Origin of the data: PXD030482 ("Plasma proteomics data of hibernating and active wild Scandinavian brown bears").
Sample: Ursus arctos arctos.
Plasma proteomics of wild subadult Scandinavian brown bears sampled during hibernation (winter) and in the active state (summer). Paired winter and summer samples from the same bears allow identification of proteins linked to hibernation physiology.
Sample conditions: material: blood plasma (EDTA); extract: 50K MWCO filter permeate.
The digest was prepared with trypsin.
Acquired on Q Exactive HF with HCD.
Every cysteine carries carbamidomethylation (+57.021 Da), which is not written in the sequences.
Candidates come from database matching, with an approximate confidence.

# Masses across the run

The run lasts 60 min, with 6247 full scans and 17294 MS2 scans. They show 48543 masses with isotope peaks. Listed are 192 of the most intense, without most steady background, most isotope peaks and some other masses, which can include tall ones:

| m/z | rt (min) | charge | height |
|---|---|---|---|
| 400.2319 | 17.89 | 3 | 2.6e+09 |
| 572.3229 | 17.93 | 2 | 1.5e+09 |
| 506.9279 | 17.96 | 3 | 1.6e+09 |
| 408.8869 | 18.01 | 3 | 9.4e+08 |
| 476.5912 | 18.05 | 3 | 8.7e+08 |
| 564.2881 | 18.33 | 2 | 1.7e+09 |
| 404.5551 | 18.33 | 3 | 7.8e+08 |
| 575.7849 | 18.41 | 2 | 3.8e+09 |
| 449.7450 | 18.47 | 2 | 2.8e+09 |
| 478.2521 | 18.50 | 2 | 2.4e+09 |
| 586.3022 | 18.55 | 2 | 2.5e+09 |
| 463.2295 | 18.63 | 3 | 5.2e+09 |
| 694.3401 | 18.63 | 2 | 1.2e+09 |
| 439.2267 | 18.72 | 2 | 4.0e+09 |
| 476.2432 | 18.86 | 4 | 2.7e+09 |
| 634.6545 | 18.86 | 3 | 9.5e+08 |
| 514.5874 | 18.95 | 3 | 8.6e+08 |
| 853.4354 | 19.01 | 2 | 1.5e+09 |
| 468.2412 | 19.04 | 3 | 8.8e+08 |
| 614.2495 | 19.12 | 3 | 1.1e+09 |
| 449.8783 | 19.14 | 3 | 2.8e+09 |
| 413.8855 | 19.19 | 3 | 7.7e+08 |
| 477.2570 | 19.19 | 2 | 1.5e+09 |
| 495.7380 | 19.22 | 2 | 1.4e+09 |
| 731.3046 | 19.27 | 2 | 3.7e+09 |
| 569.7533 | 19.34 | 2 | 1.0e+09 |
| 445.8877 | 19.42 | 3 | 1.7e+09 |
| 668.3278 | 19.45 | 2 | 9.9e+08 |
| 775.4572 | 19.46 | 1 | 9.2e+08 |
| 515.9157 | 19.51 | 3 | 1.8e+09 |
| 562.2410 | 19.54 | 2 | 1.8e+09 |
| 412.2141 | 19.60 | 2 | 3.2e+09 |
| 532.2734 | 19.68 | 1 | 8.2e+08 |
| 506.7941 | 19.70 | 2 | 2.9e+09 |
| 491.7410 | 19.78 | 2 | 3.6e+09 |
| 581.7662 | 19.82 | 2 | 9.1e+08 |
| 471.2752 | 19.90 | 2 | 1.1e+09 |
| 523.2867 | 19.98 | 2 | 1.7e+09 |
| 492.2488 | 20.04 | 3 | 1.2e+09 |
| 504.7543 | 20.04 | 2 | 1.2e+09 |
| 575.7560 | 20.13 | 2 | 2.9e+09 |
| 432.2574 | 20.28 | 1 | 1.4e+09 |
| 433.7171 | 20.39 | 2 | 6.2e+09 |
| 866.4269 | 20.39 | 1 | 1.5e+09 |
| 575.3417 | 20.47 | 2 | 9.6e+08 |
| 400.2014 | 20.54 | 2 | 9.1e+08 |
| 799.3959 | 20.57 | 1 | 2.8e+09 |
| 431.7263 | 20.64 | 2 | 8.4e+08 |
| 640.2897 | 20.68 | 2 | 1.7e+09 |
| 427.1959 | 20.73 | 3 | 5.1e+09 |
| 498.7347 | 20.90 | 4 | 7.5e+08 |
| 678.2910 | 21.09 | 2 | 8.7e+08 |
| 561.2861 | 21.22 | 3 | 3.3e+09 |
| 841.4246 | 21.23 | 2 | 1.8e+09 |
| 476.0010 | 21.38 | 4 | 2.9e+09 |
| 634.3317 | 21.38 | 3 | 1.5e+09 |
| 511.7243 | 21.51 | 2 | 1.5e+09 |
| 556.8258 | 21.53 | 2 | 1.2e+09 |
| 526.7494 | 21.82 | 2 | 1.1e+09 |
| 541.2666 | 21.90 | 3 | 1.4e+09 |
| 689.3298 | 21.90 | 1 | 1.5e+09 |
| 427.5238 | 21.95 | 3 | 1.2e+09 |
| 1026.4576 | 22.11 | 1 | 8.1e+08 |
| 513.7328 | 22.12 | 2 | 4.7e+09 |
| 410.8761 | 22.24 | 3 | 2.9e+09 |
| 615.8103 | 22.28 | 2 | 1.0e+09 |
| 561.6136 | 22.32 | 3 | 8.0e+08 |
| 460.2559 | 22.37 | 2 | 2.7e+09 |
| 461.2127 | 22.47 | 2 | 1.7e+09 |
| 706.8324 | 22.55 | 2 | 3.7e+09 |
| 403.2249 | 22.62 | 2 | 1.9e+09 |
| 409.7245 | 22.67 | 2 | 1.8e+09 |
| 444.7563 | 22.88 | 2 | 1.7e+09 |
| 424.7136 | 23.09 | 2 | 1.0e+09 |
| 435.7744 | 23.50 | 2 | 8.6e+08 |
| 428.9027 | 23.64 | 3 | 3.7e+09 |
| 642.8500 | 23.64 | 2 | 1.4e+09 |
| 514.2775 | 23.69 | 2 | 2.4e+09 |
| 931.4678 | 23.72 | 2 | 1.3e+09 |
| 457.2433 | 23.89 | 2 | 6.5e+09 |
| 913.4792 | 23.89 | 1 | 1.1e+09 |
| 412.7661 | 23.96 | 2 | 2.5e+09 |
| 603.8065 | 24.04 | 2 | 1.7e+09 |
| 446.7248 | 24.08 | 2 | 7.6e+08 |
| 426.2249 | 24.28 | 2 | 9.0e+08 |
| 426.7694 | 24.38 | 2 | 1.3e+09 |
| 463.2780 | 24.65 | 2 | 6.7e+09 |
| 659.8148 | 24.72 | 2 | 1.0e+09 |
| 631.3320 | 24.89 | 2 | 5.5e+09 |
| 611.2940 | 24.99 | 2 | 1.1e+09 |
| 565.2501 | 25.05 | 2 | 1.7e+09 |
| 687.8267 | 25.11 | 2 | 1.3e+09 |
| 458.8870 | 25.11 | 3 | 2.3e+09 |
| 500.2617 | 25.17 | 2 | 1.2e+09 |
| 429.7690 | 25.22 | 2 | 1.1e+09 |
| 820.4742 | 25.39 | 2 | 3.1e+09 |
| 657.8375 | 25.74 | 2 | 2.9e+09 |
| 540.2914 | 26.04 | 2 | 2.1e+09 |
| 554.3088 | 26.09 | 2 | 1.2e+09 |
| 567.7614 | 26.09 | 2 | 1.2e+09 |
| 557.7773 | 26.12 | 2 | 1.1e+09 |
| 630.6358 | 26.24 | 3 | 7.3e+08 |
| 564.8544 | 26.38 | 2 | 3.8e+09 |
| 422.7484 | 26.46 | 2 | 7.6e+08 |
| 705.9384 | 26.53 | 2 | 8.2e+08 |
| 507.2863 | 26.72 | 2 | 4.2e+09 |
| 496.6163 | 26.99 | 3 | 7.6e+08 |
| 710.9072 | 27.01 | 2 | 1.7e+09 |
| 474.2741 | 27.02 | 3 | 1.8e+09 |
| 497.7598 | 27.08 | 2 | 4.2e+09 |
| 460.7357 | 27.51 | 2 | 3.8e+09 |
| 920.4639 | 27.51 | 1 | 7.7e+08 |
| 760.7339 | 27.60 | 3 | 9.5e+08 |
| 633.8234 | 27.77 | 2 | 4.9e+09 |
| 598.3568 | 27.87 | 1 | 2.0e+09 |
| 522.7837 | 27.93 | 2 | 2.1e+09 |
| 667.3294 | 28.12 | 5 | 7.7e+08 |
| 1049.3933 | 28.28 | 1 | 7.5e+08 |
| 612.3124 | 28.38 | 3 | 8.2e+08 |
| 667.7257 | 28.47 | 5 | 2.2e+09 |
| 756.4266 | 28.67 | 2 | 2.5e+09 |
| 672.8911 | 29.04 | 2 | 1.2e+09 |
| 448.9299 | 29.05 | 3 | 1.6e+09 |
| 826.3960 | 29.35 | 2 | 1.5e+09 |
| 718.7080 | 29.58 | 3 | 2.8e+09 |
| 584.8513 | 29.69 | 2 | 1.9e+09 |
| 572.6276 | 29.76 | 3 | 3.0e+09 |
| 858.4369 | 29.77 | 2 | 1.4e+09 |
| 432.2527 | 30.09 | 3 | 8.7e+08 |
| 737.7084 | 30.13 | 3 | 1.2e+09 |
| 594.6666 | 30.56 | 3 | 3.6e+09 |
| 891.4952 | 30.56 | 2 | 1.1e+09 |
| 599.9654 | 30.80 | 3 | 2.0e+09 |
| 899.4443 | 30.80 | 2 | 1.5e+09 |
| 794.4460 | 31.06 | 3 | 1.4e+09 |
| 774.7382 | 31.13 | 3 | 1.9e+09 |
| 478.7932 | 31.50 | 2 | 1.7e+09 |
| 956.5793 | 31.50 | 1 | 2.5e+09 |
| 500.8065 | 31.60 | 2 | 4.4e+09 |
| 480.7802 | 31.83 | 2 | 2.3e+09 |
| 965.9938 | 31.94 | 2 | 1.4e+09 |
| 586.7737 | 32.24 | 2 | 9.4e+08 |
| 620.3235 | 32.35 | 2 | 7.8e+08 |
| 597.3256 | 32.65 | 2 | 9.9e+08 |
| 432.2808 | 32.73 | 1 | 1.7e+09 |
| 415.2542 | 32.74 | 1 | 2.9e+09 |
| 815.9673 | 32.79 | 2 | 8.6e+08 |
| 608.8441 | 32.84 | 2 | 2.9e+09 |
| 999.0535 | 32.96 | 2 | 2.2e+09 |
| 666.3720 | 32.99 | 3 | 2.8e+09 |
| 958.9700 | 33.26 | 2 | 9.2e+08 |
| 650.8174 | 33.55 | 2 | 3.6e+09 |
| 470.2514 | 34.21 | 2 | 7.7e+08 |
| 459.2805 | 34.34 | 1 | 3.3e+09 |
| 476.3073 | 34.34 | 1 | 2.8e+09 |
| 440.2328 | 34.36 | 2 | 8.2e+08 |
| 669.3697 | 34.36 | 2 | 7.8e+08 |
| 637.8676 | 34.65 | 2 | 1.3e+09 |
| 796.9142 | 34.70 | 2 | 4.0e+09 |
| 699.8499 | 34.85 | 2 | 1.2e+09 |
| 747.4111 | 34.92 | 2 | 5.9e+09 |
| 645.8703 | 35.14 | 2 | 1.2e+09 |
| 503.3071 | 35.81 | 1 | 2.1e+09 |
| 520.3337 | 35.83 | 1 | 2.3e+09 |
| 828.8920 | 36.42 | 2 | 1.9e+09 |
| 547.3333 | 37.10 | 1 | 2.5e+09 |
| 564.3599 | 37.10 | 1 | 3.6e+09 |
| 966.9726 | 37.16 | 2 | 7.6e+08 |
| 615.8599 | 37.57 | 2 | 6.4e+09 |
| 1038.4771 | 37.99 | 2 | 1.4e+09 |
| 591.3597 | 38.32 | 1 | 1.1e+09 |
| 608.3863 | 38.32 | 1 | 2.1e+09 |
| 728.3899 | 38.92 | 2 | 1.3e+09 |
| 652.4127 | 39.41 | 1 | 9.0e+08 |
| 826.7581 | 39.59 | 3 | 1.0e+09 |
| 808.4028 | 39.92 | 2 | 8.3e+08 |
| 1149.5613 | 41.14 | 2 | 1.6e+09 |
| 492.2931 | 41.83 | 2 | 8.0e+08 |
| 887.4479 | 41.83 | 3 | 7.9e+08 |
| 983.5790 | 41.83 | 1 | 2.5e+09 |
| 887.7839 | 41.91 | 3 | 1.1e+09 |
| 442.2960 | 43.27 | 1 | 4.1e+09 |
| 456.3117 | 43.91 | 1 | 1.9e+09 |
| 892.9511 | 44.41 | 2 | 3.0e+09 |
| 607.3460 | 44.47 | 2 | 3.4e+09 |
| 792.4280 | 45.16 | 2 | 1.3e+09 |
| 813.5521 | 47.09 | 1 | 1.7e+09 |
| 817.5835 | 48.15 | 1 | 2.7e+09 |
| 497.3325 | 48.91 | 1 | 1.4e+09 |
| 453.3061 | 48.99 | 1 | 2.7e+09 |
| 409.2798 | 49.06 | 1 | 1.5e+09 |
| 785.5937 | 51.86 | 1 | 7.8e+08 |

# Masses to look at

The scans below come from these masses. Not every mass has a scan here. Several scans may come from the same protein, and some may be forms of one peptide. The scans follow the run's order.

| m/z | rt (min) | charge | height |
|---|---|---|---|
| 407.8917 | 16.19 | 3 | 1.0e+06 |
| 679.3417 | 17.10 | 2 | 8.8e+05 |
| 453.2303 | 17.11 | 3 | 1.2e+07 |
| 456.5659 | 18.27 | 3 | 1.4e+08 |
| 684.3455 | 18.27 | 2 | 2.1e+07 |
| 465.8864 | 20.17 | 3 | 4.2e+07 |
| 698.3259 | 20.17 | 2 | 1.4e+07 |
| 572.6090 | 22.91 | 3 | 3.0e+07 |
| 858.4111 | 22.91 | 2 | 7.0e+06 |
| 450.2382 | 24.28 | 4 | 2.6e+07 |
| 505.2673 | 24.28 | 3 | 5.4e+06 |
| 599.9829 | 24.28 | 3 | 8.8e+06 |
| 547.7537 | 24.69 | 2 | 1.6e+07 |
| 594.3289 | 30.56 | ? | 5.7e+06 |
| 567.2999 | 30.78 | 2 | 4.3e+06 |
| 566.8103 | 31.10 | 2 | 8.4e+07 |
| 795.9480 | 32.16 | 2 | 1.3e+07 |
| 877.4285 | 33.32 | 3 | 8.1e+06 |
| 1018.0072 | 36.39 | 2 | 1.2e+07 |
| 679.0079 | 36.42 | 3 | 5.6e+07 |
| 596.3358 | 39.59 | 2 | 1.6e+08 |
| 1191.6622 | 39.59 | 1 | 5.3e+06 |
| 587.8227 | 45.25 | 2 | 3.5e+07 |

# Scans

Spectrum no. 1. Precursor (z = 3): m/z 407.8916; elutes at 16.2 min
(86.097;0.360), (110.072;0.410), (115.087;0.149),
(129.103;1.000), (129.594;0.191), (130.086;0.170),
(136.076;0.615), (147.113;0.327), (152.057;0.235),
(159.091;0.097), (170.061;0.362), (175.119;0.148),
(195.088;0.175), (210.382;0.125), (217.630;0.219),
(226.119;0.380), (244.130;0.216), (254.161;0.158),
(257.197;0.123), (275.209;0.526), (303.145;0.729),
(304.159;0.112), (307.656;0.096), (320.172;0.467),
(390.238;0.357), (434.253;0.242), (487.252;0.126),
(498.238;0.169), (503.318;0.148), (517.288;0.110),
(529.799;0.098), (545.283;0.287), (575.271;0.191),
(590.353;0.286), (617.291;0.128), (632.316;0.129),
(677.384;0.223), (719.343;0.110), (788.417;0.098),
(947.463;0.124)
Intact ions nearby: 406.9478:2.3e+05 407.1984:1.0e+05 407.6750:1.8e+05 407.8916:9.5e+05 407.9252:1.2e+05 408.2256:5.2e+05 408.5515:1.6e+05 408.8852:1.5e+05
Annotation: 147.113 y1 +K, 275.209 y2 +K, 390.238 y3 +D, 503.318 y4 +L, 590.353 y5 +S, 677.384 y6 +S, 529.799 y9^2+ +RPQ, 320.172 b2 +YR, 545.283 b4 +PQ, 632.316 b5 +S, 719.343 b6 +S, 947.463 b8 +LD, 129.103 y1-H2O, 130.086 y1-NH3, 257.197 y2-H2O, 129.594 y2-NH3^2+, 788.417 y7-NH3, 303.145 b2-NH3, 307.656 b5-H2O^2+, 517.288 a4, 226.119 int(PQ), 244.130 int(DK), 254.161 int(RP), 86.097 immonium L/I, 136.076 immonium Y
Call: YRPQSSLDKK
Estimated confidence: 99%
Source protein: Apolipoprotein B-100 (APOB, A0A8M1F8I6, Ursus maritimus)

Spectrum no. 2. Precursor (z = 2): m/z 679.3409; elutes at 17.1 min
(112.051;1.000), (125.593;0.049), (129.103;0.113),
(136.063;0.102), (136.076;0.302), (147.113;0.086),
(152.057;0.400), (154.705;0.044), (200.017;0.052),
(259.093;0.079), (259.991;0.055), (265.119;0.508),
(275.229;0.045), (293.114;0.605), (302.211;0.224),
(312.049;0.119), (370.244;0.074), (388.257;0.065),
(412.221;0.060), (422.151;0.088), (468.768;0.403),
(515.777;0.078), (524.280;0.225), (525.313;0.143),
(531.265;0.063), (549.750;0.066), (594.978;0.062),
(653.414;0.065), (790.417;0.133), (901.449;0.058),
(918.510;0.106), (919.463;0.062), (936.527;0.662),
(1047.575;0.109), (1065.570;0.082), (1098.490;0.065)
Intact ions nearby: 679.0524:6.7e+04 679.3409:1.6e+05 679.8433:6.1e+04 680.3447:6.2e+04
Annotation: 147.113 y1 +K, 388.257 y3 +QI, 525.313 y4 +H, 653.414 y5 +K, 936.527 y8 +PGE, 468.768 y8^2+, 1065.570 y9 +E, 293.114 b2 +YE, 422.151 b3 +E, 1098.490 b9, 549.750 b9^2+, 129.103 y1-H2O, 370.244 y3-H2O, 918.510 y8-H2O, 524.280 y9-H2O^2+, 265.119 a2, 259.093 int(EE), 412.221 int(PGEK), 136.076 immonium Y
Call: YEEPGEKHQIK
Estimated confidence: 99%
Source protein: Apolipoprotein B-100 (APOB, A0A8M1F8I6, Ursus maritimus)

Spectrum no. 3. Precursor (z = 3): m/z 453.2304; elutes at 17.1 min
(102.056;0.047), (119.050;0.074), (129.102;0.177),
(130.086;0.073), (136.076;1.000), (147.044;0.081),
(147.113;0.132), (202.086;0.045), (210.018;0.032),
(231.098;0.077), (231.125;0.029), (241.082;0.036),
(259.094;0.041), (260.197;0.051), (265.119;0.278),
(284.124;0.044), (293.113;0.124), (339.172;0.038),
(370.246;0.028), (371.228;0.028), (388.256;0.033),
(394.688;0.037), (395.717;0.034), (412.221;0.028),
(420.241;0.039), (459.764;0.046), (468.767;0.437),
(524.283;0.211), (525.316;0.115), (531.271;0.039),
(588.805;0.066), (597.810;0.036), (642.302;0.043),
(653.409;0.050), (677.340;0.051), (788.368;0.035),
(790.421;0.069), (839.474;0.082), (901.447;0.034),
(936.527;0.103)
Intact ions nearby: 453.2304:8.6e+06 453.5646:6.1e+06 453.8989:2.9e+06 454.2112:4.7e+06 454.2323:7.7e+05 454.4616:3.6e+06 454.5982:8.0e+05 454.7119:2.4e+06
The same neutral mass as scan 2, at another charge and at about the same time. Recurring here: scan 2's b2, y1, y3, y4, y5, y8 and y8^2+.
Annotation: 147.113 y1 +K, 260.197 y2 +I, 388.256 y3 +Q, 525.316 y4 +H, 653.409 y5 +K, 839.474 y7 +GE, 420.241 y7^2+, 936.527 y8 +P, 468.767 y8^2+, 597.810 y10^2+ +EE, 293.113 b2 +YE, 129.102 y1-H2O, 130.086 y1-NH3, 370.246 y3-H2O, 371.228 y3-NH3, 459.764 y8-H2O^2+, 524.283 y9-H2O^2+, 588.805 y10-H2O^2+, 265.119 a2, 231.098 int(EE-CO), 241.082 int(EE-H2O), 259.094 int(EE), 284.124 int(EPG), 412.221 int(PGEK), 677.340 int(PGEKHQ), 102.056 immonium E, 136.076 immonium Y
Call: YEEPGEKHQIK
Estimated confidence: 99%
Source protein: Apolipoprotein B-100 (APOB, A0A8M1F8I6, Ursus maritimus)

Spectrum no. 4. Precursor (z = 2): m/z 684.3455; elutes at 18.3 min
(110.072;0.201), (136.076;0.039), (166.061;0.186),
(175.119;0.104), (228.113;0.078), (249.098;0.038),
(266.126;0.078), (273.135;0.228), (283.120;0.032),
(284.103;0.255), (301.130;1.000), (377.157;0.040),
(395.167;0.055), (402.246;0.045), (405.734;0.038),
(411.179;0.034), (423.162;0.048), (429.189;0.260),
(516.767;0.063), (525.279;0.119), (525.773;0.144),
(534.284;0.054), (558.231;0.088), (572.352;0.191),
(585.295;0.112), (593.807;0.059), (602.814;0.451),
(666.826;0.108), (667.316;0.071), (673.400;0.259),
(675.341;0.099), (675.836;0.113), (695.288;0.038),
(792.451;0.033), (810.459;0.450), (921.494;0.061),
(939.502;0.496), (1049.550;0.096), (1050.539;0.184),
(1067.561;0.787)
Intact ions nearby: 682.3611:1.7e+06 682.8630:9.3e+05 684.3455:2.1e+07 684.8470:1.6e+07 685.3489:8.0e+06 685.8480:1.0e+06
Annotation: 175.119 y1 +R, 402.246 y3 +NL, 572.352 y5 +GL, 673.400 y6 +T, 810.459 y7 +H, 405.734 y7^2+, 939.502 y8 +E, 1067.561 y9 +Q, 534.284 y9^2+, 602.814 y10^2+ +H, 301.130 b2 +YH, 429.189 b3 +Q, 558.231 b4 +E, 695.288 b5 +H, 792.451 y7-H2O, 921.494 y8-H2O, 1049.550 y9-H2O, 1050.539 y9-NH3, 525.279 y9-H2O^2+, 525.773 y9-NH3^2+, 593.807 y10-H2O^2+, 283.120 b2-H2O, 411.179 b3-H2O, 273.135 a2, 675.341 prec-H2O^2+, 675.836 prec-NH3^2+, 266.126 int(HQ), 377.157 int(HQE-H2O), 395.167 int(HQE), 110.072 immonium H, 136.076 immonium Y
Call: YHQEHTGLNLR
Estimated confidence: 99%
Source protein: Apolipoprotein B-100 (APOB, A0A8M1F8I6, Ursus maritimus)

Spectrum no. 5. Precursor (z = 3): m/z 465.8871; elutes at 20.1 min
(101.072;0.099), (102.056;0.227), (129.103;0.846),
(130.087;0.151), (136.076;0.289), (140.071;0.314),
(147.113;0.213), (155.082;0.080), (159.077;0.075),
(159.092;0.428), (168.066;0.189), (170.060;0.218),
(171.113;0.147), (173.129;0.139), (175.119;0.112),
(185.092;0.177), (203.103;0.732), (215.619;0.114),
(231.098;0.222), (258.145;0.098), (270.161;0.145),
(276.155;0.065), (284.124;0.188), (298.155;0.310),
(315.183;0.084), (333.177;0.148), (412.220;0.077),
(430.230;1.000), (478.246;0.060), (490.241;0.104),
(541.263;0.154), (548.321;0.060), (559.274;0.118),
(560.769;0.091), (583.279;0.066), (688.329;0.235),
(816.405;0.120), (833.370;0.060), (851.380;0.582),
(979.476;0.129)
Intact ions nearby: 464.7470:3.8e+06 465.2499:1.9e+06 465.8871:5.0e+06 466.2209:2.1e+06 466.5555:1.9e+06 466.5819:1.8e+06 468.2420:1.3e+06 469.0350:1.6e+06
Annotation: 147.113 y1 +K, 276.155 y2 +E, 333.177 y3 +G, 430.230 y4 +P, 215.619 y4^2+, 559.274 y5 +E, 851.380 y7 +YE, 979.476 y8 +K, 490.241 y8^2+, 583.279 y9^2+ +W, 231.098 b2 +TE, 129.103 y1-H2O, 130.087 y1-NH3, 258.145 y2-H2O, 412.220 y4-H2O, 541.263 y5-H2O, 833.370 y7-H2O, 203.103 a2, 155.082 int(PG), 284.124 int(EPG), 315.183 int(WK), 478.246 int(WKY), 102.056 immonium E, 136.076 immonium Y, 159.092 immonium W
Call: TEWKYEEPGEK
Estimated confidence: 99%
Source protein: Apolipoprotein B-100 (APOB, A0A8M1F8I6, Ursus maritimus)

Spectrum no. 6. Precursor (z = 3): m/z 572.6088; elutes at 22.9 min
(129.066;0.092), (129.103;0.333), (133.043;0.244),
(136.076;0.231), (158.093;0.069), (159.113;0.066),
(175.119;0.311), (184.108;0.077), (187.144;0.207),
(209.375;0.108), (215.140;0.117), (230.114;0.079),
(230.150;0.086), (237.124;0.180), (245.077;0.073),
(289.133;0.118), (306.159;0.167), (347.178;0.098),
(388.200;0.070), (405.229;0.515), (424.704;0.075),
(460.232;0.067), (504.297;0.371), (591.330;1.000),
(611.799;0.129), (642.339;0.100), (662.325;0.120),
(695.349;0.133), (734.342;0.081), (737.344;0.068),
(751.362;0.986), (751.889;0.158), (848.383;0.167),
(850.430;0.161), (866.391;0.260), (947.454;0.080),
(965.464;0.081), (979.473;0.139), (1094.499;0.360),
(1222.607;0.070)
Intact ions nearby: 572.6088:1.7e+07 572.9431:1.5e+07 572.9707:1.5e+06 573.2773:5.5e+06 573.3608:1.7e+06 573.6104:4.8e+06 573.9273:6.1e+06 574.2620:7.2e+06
Annotation: 175.119 y1 +R, 306.159 y2 +M, 405.229 y3 +V, 504.297 y4 +V, 591.330 y5 +S, 751.362 y6 +C, 850.430 y7 +V, 979.473 y8 +E, 1094.499 y9 +D, 611.799 y10^2+ +K, 662.325 y11^2+ +T, 129.066 b2 +AG, 230.114 b3 +T, 737.344 b7, 866.391 b8 +E, 965.464 b9 +V, 158.093 y1-NH3, 289.133 y2-NH3, 388.200 y3-NH3, 848.383 b8-H2O, 947.454 b9-H2O, 230.150 int(TK), 245.077 int(DE), 133.043 immonium C(cam), 136.076 immonium Y
Call: AGTYTKDEVCSVVMR
Estimated confidence: 99%
Source protein: Apolipoprotein B-100 (APOB, A0A8M1F8I6, Ursus maritimus)

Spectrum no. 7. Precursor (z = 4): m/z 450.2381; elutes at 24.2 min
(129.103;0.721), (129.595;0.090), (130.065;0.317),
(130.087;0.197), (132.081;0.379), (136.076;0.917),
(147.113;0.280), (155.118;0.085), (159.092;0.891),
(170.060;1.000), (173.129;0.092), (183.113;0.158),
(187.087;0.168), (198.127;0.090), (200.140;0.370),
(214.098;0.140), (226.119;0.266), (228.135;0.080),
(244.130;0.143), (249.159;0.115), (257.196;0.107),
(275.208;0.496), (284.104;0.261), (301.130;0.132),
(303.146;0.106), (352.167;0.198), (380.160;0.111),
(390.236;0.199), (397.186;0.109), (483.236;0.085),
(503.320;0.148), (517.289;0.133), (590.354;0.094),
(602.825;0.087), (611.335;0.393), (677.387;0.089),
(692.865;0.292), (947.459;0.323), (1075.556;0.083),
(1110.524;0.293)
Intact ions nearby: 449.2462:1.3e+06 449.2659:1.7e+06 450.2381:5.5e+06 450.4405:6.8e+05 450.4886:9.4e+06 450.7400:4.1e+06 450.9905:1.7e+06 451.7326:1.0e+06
Relative to scan 1, this peptide measures about 576.27 Da heavier. Shared peaks include that scan's y1, y2, y3, y4, y5 and y6.
Annotation: 147.113 y1 +K, 275.208 y2 +K, 390.236 y3 +D, 503.320 y4 +L, 590.354 y5 +S, 677.387 y6 +S, 611.335 y10^2+, 692.865 y11^2+ +Y, 301.130 b2 +WN, 129.103 y1-H2O, 130.087 y1-NH3, 257.196 y2-H2O, 129.595 y2-NH3^2+, 602.825 y10-NH3^2+, 284.104 b2-NH3, 397.186 b3-NH3, 200.140 int(NL-CO), 226.119 int(PQ), 228.135 int(NL), 244.130 int(DK), 483.236 int(YYR), 136.076 immonium Y, 159.092 immonium W
Call: WNLYYRPQSSLDKK
Estimated confidence: 99%
Source protein: Apolipoprotein B-100 (APOB, A0A8M1F8I6, Ursus maritimus)

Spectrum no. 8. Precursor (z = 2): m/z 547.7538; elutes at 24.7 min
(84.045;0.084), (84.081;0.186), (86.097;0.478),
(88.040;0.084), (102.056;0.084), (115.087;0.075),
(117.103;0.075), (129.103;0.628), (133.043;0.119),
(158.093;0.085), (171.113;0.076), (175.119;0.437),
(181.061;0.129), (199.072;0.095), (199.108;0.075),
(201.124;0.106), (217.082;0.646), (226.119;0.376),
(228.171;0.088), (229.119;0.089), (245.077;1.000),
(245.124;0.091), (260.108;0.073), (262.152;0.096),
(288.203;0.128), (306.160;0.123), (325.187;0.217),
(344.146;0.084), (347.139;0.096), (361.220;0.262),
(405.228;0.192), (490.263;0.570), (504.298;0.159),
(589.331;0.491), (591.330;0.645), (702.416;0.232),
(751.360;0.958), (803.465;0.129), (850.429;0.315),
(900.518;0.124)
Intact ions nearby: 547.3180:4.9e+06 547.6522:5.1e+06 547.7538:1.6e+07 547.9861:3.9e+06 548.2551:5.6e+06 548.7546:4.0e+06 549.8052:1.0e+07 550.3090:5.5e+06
Against scan 6, this peptide measures about 621.31 Da lighter. Recurring here: that scan's y1, y2, y3, y4, y5, y6 and y7. Moved by the same mass: that scan's b8 to 245.077 (b2 here), b9 to 344.146 (b3 here).
Annotation: 175.119 y1 +R, 306.160 y2 +M, 405.228 y3 +V, 504.298 y4 +V, 591.330 y5 +S, 751.360 y6 +C, 850.429 y7 +V, 245.077 b2 +DE, 344.146 b3 +V, 158.093 y1-NH3, 88.040 a1, 217.082 a2, 201.124 int(EV-CO), 229.119 int(EV), 260.108 int(VC), 347.139 int(VCS), 84.045 immonium E-H2O, 102.056 immonium E, 133.043 immonium C(cam)
Call: DEVCSVVMR
Estimated confidence: 99%
Source protein: Apolipoprotein B-100 (APOB, A0A8M1F8I6, Ursus maritimus)
Another precursor seems to contribute: KVPQVSTPTLVEVSR (3+), giving 228.171 b2, 262.152 y2, 361.220 y3, 490.263 y4, 589.331 y5, 702.416 y6, 803.465 y7, 900.518 y8

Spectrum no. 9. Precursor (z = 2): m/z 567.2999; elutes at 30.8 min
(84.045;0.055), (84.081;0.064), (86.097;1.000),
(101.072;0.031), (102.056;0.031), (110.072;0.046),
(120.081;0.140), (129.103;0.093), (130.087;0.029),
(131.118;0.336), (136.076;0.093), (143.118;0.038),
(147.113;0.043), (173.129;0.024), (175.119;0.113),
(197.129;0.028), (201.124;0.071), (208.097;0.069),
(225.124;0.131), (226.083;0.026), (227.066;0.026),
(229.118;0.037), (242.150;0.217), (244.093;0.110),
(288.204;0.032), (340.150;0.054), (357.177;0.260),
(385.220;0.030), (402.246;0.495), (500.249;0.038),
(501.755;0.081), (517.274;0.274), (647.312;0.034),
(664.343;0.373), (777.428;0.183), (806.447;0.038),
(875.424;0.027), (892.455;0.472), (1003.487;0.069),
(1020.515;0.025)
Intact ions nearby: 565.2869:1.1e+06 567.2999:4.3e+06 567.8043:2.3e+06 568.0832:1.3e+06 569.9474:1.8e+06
Annotation: 175.119 y1 +R, 288.204 y2 +L, 402.246 y3 +N, 517.274 y4 +N[+0.9840], 664.343 y5 +F, 777.428 y6 +I, 892.455 y7 +D, 1020.515 y8 +Q, 242.150 b2 +LQ, 357.177 b3 +D, 385.220 y3-NH3, 500.249 y4-NH3, 647.312 y5-NH3, 875.424 y7-NH3, 1003.487 y8-NH3, 501.755 y8-H2O^2+, 225.124 b2-NH3, 340.150 b3-NH3, 201.124 int(DI-CO), 229.118 int(DI), 244.093 int(QD), 84.045 immonium Q-NH3, 86.097 immonium L/I, 101.072 immonium Q, 120.081 immonium F
Call: LQDIFN[+0.9840]NLR
Estimated confidence: 98%
Source protein: Apolipoprotein B-100 (APOB, A0A8M1F8I6, Ursus maritimus)

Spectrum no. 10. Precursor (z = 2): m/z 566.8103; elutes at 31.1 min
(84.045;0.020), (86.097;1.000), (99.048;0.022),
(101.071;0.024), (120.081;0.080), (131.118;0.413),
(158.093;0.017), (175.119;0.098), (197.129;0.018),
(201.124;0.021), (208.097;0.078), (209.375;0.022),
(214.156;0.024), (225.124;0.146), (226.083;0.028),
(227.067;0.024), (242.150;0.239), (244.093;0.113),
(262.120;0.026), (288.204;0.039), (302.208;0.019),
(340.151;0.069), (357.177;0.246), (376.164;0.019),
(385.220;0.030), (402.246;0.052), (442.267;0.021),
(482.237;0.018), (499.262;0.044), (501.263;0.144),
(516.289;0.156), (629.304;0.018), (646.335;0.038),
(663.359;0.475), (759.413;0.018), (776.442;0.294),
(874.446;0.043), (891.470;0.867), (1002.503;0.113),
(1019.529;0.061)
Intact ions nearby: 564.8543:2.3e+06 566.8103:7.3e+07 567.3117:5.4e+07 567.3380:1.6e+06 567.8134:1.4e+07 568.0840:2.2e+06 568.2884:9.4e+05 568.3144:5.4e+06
Relative to scan 9, this peptide measures about 0.98 Da lighter. Shared peaks include that scan's b2, b3, y1, y2 and y3. Shifted by that mass: that scan's y4 to 516.289, y5 to 663.359, y6 to 776.442, y7 to 891.470, y8 to 1019.529.
Annotation: 175.119 y1 +R, 288.204 y2 +L, 402.246 y3 +N, 516.289 y4 +N, 663.359 y5 +F, 776.442 y6 +I, 891.470 y7 +D, 1019.529 y8 +Q, 242.150 b2 +LQ, 357.177 b3 +D, 158.093 y1-NH3, 385.220 y3-NH3, 499.262 y4-NH3, 646.335 y5-NH3, 759.413 y6-NH3, 874.446 y7-NH3, 1002.503 y8-NH3, 501.263 y8-H2O^2+, 225.124 b2-NH3, 340.151 b3-NH3, 214.156 a2, 244.093 int(QD), 262.120 int(FN), 376.164 int(FNN), 84.045 immonium Q-NH3, 86.097 immonium L/I, 101.071 immonium Q, 120.081 immonium F
Call: LQDIFNNLR
Estimated confidence: 99%
Source protein: Apolipoprotein B-100 (APOB, A0A8M1F8I6, Ursus maritimus)

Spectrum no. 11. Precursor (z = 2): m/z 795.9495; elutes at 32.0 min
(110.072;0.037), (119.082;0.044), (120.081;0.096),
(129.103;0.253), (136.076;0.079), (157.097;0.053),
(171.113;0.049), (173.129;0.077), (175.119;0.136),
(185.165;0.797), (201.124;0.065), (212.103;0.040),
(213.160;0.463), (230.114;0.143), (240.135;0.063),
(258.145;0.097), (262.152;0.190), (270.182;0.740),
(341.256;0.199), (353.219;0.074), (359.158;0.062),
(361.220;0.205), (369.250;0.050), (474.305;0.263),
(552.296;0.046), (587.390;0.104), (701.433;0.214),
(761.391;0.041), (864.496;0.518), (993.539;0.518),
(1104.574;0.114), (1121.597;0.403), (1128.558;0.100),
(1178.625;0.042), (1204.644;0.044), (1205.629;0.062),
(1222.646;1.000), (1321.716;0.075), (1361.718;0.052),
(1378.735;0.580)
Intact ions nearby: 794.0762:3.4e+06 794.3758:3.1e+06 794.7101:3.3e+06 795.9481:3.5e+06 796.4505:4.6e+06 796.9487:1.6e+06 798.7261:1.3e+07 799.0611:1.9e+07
Annotation: 175.119 y1 +R, 262.152 y2 +S, 361.220 y3 +V, 474.305 y4 +I, 587.390 y5 +I, 701.433 y6 +N, 864.496 y7 +Y, 993.539 y8 +E, 1121.597 y9 +Q, 1222.646 y10 +T, 1321.716 y11 +V, 1378.735 y12 +G, 213.160 b2 +VI, 270.182 b3 +G, 369.250 b4 +V, 1104.574 y9-NH3, 552.296 y9-H2O^2+, 1204.644 y10-H2O, 1205.629 y10-NH3, 1361.718 y12-NH3, 185.165 a2, 341.256 a4, 129.103 int(GV-CO), 157.097 int(GV), 171.113 int(IG), 173.129 int(VT-CO), 201.124 int(VT), 212.103 int(TQ-H2O), 230.114 int(TQ), 240.135 int(GVT-H2O), 258.145 int(GVT), 359.158 int(TQE), 136.076 immonium Y
Call: VIGVTQEYNIIVSR
Estimated confidence: 99%
Source protein: Apolipoprotein B-100 (APOB, A0A8M1F8I6, Ursus maritimus)

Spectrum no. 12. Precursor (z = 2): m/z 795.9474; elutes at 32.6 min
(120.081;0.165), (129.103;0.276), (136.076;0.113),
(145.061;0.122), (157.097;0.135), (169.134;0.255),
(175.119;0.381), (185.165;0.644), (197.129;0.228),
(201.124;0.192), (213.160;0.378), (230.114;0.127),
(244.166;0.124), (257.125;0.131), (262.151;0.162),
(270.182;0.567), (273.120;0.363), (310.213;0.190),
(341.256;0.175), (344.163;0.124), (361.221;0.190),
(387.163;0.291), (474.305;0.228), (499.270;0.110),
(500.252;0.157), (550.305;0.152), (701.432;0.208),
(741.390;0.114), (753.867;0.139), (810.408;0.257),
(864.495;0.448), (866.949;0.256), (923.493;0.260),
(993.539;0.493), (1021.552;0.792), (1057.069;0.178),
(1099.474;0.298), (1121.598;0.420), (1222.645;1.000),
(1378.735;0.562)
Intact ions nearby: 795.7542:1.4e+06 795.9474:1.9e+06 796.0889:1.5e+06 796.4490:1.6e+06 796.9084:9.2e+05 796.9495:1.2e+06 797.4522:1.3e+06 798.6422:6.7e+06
The same precursor as scan 11. Shared peaks include that scan's y3, y4, y6, y7, y8, y9, y10 and y12.
Annotation: 175.119 y1 +R, 262.151 y2 +S, 361.221 y3 +V, 474.305 y4 +I, 701.432 y6 +NI, 864.495 y7 +Y, 993.539 y8 +E, 1121.598 y9 +Q, 1222.645 y10 +T, 1378.735 y12 +GV, 213.160 b2 +VI, 270.182 b3 +G, 185.165 a2, 129.103 int(GV-CO), 157.097 int(GV), 201.124 int(VT), 230.114 int(TQ), 136.076 immonium Y
Call: VIGVTQEYNIIVSR
Estimated confidence: 99%
Source protein: Apolipoprotein B-100 (APOB, A0A8M1F8I6, Ursus maritimus)

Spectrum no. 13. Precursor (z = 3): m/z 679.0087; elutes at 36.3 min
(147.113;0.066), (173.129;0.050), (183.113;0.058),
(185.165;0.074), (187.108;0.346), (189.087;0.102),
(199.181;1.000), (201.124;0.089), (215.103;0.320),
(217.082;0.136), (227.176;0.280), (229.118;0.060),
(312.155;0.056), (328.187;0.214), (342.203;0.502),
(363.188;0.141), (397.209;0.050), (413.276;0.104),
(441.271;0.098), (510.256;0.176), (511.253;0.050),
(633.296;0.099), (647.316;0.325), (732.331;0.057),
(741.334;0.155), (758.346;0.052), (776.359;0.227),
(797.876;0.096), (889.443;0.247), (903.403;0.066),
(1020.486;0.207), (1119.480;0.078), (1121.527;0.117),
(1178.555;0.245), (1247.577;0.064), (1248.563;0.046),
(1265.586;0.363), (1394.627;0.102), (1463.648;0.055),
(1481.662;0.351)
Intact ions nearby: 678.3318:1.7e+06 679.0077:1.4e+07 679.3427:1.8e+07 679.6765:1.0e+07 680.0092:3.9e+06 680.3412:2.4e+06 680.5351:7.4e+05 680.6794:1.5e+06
Annotation: 147.113 y1 +K, 363.188 y3 +SE, 510.256 y4 +F, 647.316 y5 +H, 776.359 y6 +E, 889.443 y7 +L, 1020.486 y8 +M, 1121.527 y9 +T, 1178.555 y10 +G, 1265.586 y11 +S, 633.296 y11^2+, 1394.627 y12 +E, 1481.662 y13 +S, 741.334 y13^2+, 797.876 y14^2+ +I, 227.176 b2 +LI, 342.203 b3 +D, 441.271 b4 +V, 758.346 y6-H2O, 1247.577 y11-H2O, 1248.563 y11-NH3, 1463.648 y13-H2O, 732.331 y13-H2O^2+, 199.181 a2, 413.276 a4, 173.129 int(IS-CO), 183.113 int(IS-H2O), 187.108 int(DV-CO), 189.087 int(SE-CO), 201.124 int(IS), 215.103 int(DV), 217.082 int(SE), 229.118 int(ID), 328.187 int(IDV)
Call: LIDVISESGTMLEHFSEK
Estimated confidence: 99%
Source protein: Apolipoprotein B-100 (APOB, A0A8M1F8I6, Ursus maritimus)

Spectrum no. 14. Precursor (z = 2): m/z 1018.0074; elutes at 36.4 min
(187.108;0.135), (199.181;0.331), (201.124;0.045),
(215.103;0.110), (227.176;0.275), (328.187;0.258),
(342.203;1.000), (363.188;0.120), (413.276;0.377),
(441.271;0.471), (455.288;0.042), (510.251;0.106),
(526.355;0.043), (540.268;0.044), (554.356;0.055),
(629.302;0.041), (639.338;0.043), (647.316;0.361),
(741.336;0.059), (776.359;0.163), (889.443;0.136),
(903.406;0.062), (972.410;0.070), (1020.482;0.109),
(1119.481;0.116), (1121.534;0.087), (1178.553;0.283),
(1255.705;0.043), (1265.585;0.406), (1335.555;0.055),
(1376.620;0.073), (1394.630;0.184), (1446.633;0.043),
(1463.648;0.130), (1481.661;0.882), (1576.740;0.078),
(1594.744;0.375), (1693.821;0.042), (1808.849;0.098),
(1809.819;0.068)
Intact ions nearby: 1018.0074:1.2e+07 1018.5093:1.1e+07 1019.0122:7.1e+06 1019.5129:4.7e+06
Same neutral mass as scan 13, at another charge and at about the same time. The peaks in common include scan 13's y7, y8, y9, y10, y11, y12, y13 and y13^2+.
Annotation: 363.188 y3 +SEK, 510.251 y4 +F, 647.316 y5 +H, 776.359 y6 +E, 889.443 y7 +L, 1020.482 y8 +M, 1121.534 y9 +T, 1178.553 y10 +G, 1265.585 y11 +S, 1394.630 y12 +E, 1481.661 y13 +S, 741.336 y13^2+, 1594.744 y14 +I, 1693.821 y15 +V, 1808.849 y16 +D, 227.176 b2 +LI, 342.203 b3 +D, 441.271 b4 +V, 554.356 b5 +I, 629.302 y5-H2O, 1376.620 y12-H2O, 1463.648 y13-H2O, 1576.740 y14-H2O, 199.181 a2, 413.276 a4, 187.108 int(DV-CO), 201.124 int(IS), 215.103 int(DV), 328.187 int(IDV)
Call: LIDVISESGTMLEHFSEK
Estimated confidence: 99%
Source protein: Apolipoprotein B-100 (APOB, A0A8M1F8I6, Ursus maritimus)

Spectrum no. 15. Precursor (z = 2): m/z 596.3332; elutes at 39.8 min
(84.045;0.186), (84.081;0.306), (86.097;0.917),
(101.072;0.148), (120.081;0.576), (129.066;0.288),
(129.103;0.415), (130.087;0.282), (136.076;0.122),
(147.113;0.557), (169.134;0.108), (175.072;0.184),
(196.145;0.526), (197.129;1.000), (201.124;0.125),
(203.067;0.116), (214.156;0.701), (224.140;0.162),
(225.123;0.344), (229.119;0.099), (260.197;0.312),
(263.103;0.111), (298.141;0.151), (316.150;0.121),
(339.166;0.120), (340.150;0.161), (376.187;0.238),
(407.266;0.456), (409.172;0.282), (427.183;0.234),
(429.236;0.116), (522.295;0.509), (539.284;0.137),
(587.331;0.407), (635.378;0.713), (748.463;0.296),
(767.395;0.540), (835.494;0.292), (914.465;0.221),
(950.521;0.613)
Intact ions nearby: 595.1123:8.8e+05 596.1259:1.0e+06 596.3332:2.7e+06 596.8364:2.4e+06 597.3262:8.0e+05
Annotation: 147.113 y1 +K, 260.197 y2 +L, 407.266 y3 +F, 522.295 y4 +D, 635.378 y5 +I, 748.463 y6 +L, 835.494 y7 +S, 950.521 y8 +D, 129.103 y1-H2O, 130.087 y1-NH3, 224.140 b2-H2O, 225.123 b2-NH3, 339.166 b3-H2O, 340.150 b3-NH3, 427.183 b4-NH3, 539.284 b5-H2O, 767.395 b7-H2O, 914.465 b8-H2O, 101.072 a1, 214.156 a2, 587.331 prec-H2O^2+, 175.072 int(DS-CO), 201.124 int(SL), 203.067 int(DS), 229.119 int(ID), 263.103 int(DF), 298.141 int(IDS-H2O), 316.150 int(IDS), 376.187 int(IDF), 429.236 int(IDSL), 84.045 immonium Q-NH3, 84.081 immonium K-NH3, 86.097 immonium L/I, 120.081 immonium F
Call: QIDSLIDFLK
Estimated confidence: 99%
Source protein: Apolipoprotein B-100 (APOB, A0A8M1F8I6, Ursus maritimus)

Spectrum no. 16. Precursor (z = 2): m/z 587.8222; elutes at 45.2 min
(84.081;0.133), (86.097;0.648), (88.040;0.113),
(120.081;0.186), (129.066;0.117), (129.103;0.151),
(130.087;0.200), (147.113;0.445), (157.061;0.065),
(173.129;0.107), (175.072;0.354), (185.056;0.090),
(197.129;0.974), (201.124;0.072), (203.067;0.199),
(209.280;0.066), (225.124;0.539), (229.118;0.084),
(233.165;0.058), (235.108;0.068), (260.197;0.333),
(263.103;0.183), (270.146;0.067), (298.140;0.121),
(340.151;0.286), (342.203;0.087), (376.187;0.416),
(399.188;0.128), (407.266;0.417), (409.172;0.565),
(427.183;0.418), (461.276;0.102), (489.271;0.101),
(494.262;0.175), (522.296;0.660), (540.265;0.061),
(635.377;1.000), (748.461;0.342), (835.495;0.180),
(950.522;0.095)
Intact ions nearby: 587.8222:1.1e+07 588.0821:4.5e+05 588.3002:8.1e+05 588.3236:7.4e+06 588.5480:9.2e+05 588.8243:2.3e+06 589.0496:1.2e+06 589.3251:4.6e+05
Relative to scan 15, the neutral mass is about 17.02 Da lighter. Shared peaks include scan 15's y1, y2, y3, y4, y5, y6, y7 and y8.
Annotation: 147.113 y1 +K, 260.197 y2 +L, 407.266 y3 +F, 522.296 y4 +D, 635.377 y5 +I, 748.461 y6 +L, 835.495 y7 +S, 950.522 y8 +D, 225.124 b2 +[-17.0265]-QI, 340.151 b3 +D, 427.183 b4 +S, 540.265 b5 +L, 129.103 y1-H2O, 130.087 y1-NH3, 409.172 b4-H2O, 197.129 a2, 399.188 a4, 173.129 int(SL-CO), 175.072 int(DS-CO), 185.056 int(DS-H2O), 201.124 int(SL), 203.067 int(DS), 229.118 int(ID), 235.108 int(DF-CO), 263.103 int(DF), 342.203 int(LID), 376.187 int(IDF), 489.271 int(LIDF), 84.081 immonium K-NH3, 86.097 immonium L/I, 88.040 immonium D, 120.081 immonium F
Call: [-17.0265]-QIDSLIDFLK
Estimated confidence: 99%
Source protein: Apolipoprotein B-100 (APOB, A0A8M1F8I6, Ursus maritimus)

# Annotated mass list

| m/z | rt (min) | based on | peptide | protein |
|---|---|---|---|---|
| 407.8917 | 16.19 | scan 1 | YRPQSSLDKK | APOB |
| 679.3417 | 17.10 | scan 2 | YEEPGEKHQIK | APOB |
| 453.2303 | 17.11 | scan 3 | YEEPGEKHQIK | APOB |
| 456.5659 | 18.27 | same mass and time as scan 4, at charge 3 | YHQEHTGLNLR | APOB |
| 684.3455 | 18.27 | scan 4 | YHQEHTGLNLR | APOB |
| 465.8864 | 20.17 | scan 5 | TEWKYEEPGEK | APOB |
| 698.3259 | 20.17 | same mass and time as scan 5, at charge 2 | TEWKYEEPGEK | APOB |
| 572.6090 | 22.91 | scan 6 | AGTYTKDEVCSVVMR | APOB |
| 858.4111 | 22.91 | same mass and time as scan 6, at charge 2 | AGTYTKDEVCSVVMR | APOB |
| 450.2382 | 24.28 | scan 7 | WNLYYRPQSSLDKK | APOB |
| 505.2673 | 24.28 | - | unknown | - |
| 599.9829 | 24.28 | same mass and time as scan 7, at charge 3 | WNLYYRPQSSLDKK | APOB |
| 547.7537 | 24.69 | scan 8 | DEVCSVVMR | APOB |
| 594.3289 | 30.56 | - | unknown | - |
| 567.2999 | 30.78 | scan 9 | LQDIFN[+0.9840]NLR | APOB |
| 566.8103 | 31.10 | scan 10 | LQDIFNNLR | APOB |
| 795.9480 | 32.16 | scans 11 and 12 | VIGVTQEYNIIVSR | APOB |
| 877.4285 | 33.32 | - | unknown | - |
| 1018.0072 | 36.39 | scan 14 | LIDVISESGTMLEHFSEK | APOB |
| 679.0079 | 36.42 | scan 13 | LIDVISESGTMLEHFSEK | APOB |
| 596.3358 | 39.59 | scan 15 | QIDSLIDFLK | APOB |
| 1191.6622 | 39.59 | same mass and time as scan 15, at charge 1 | QIDSLIDFLK | APOB |
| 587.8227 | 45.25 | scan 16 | [-17.0265]-QIDSLIDFLK | APOB |

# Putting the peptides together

- Scans 1, 2, 3, 4, 5, 6, 7, 8, 9, 10, 11, 12, 13, 14, 15 and 16: 11 peptides of Apolipoprotein B-100 (APOB, A0A8M1F8I6, Ursus maritimus). These scans cover residues 3891-3904, 3910-3924, 3957-3967, 4045-4068, 4078-4092 and 4142-4168 of its 4441 residues.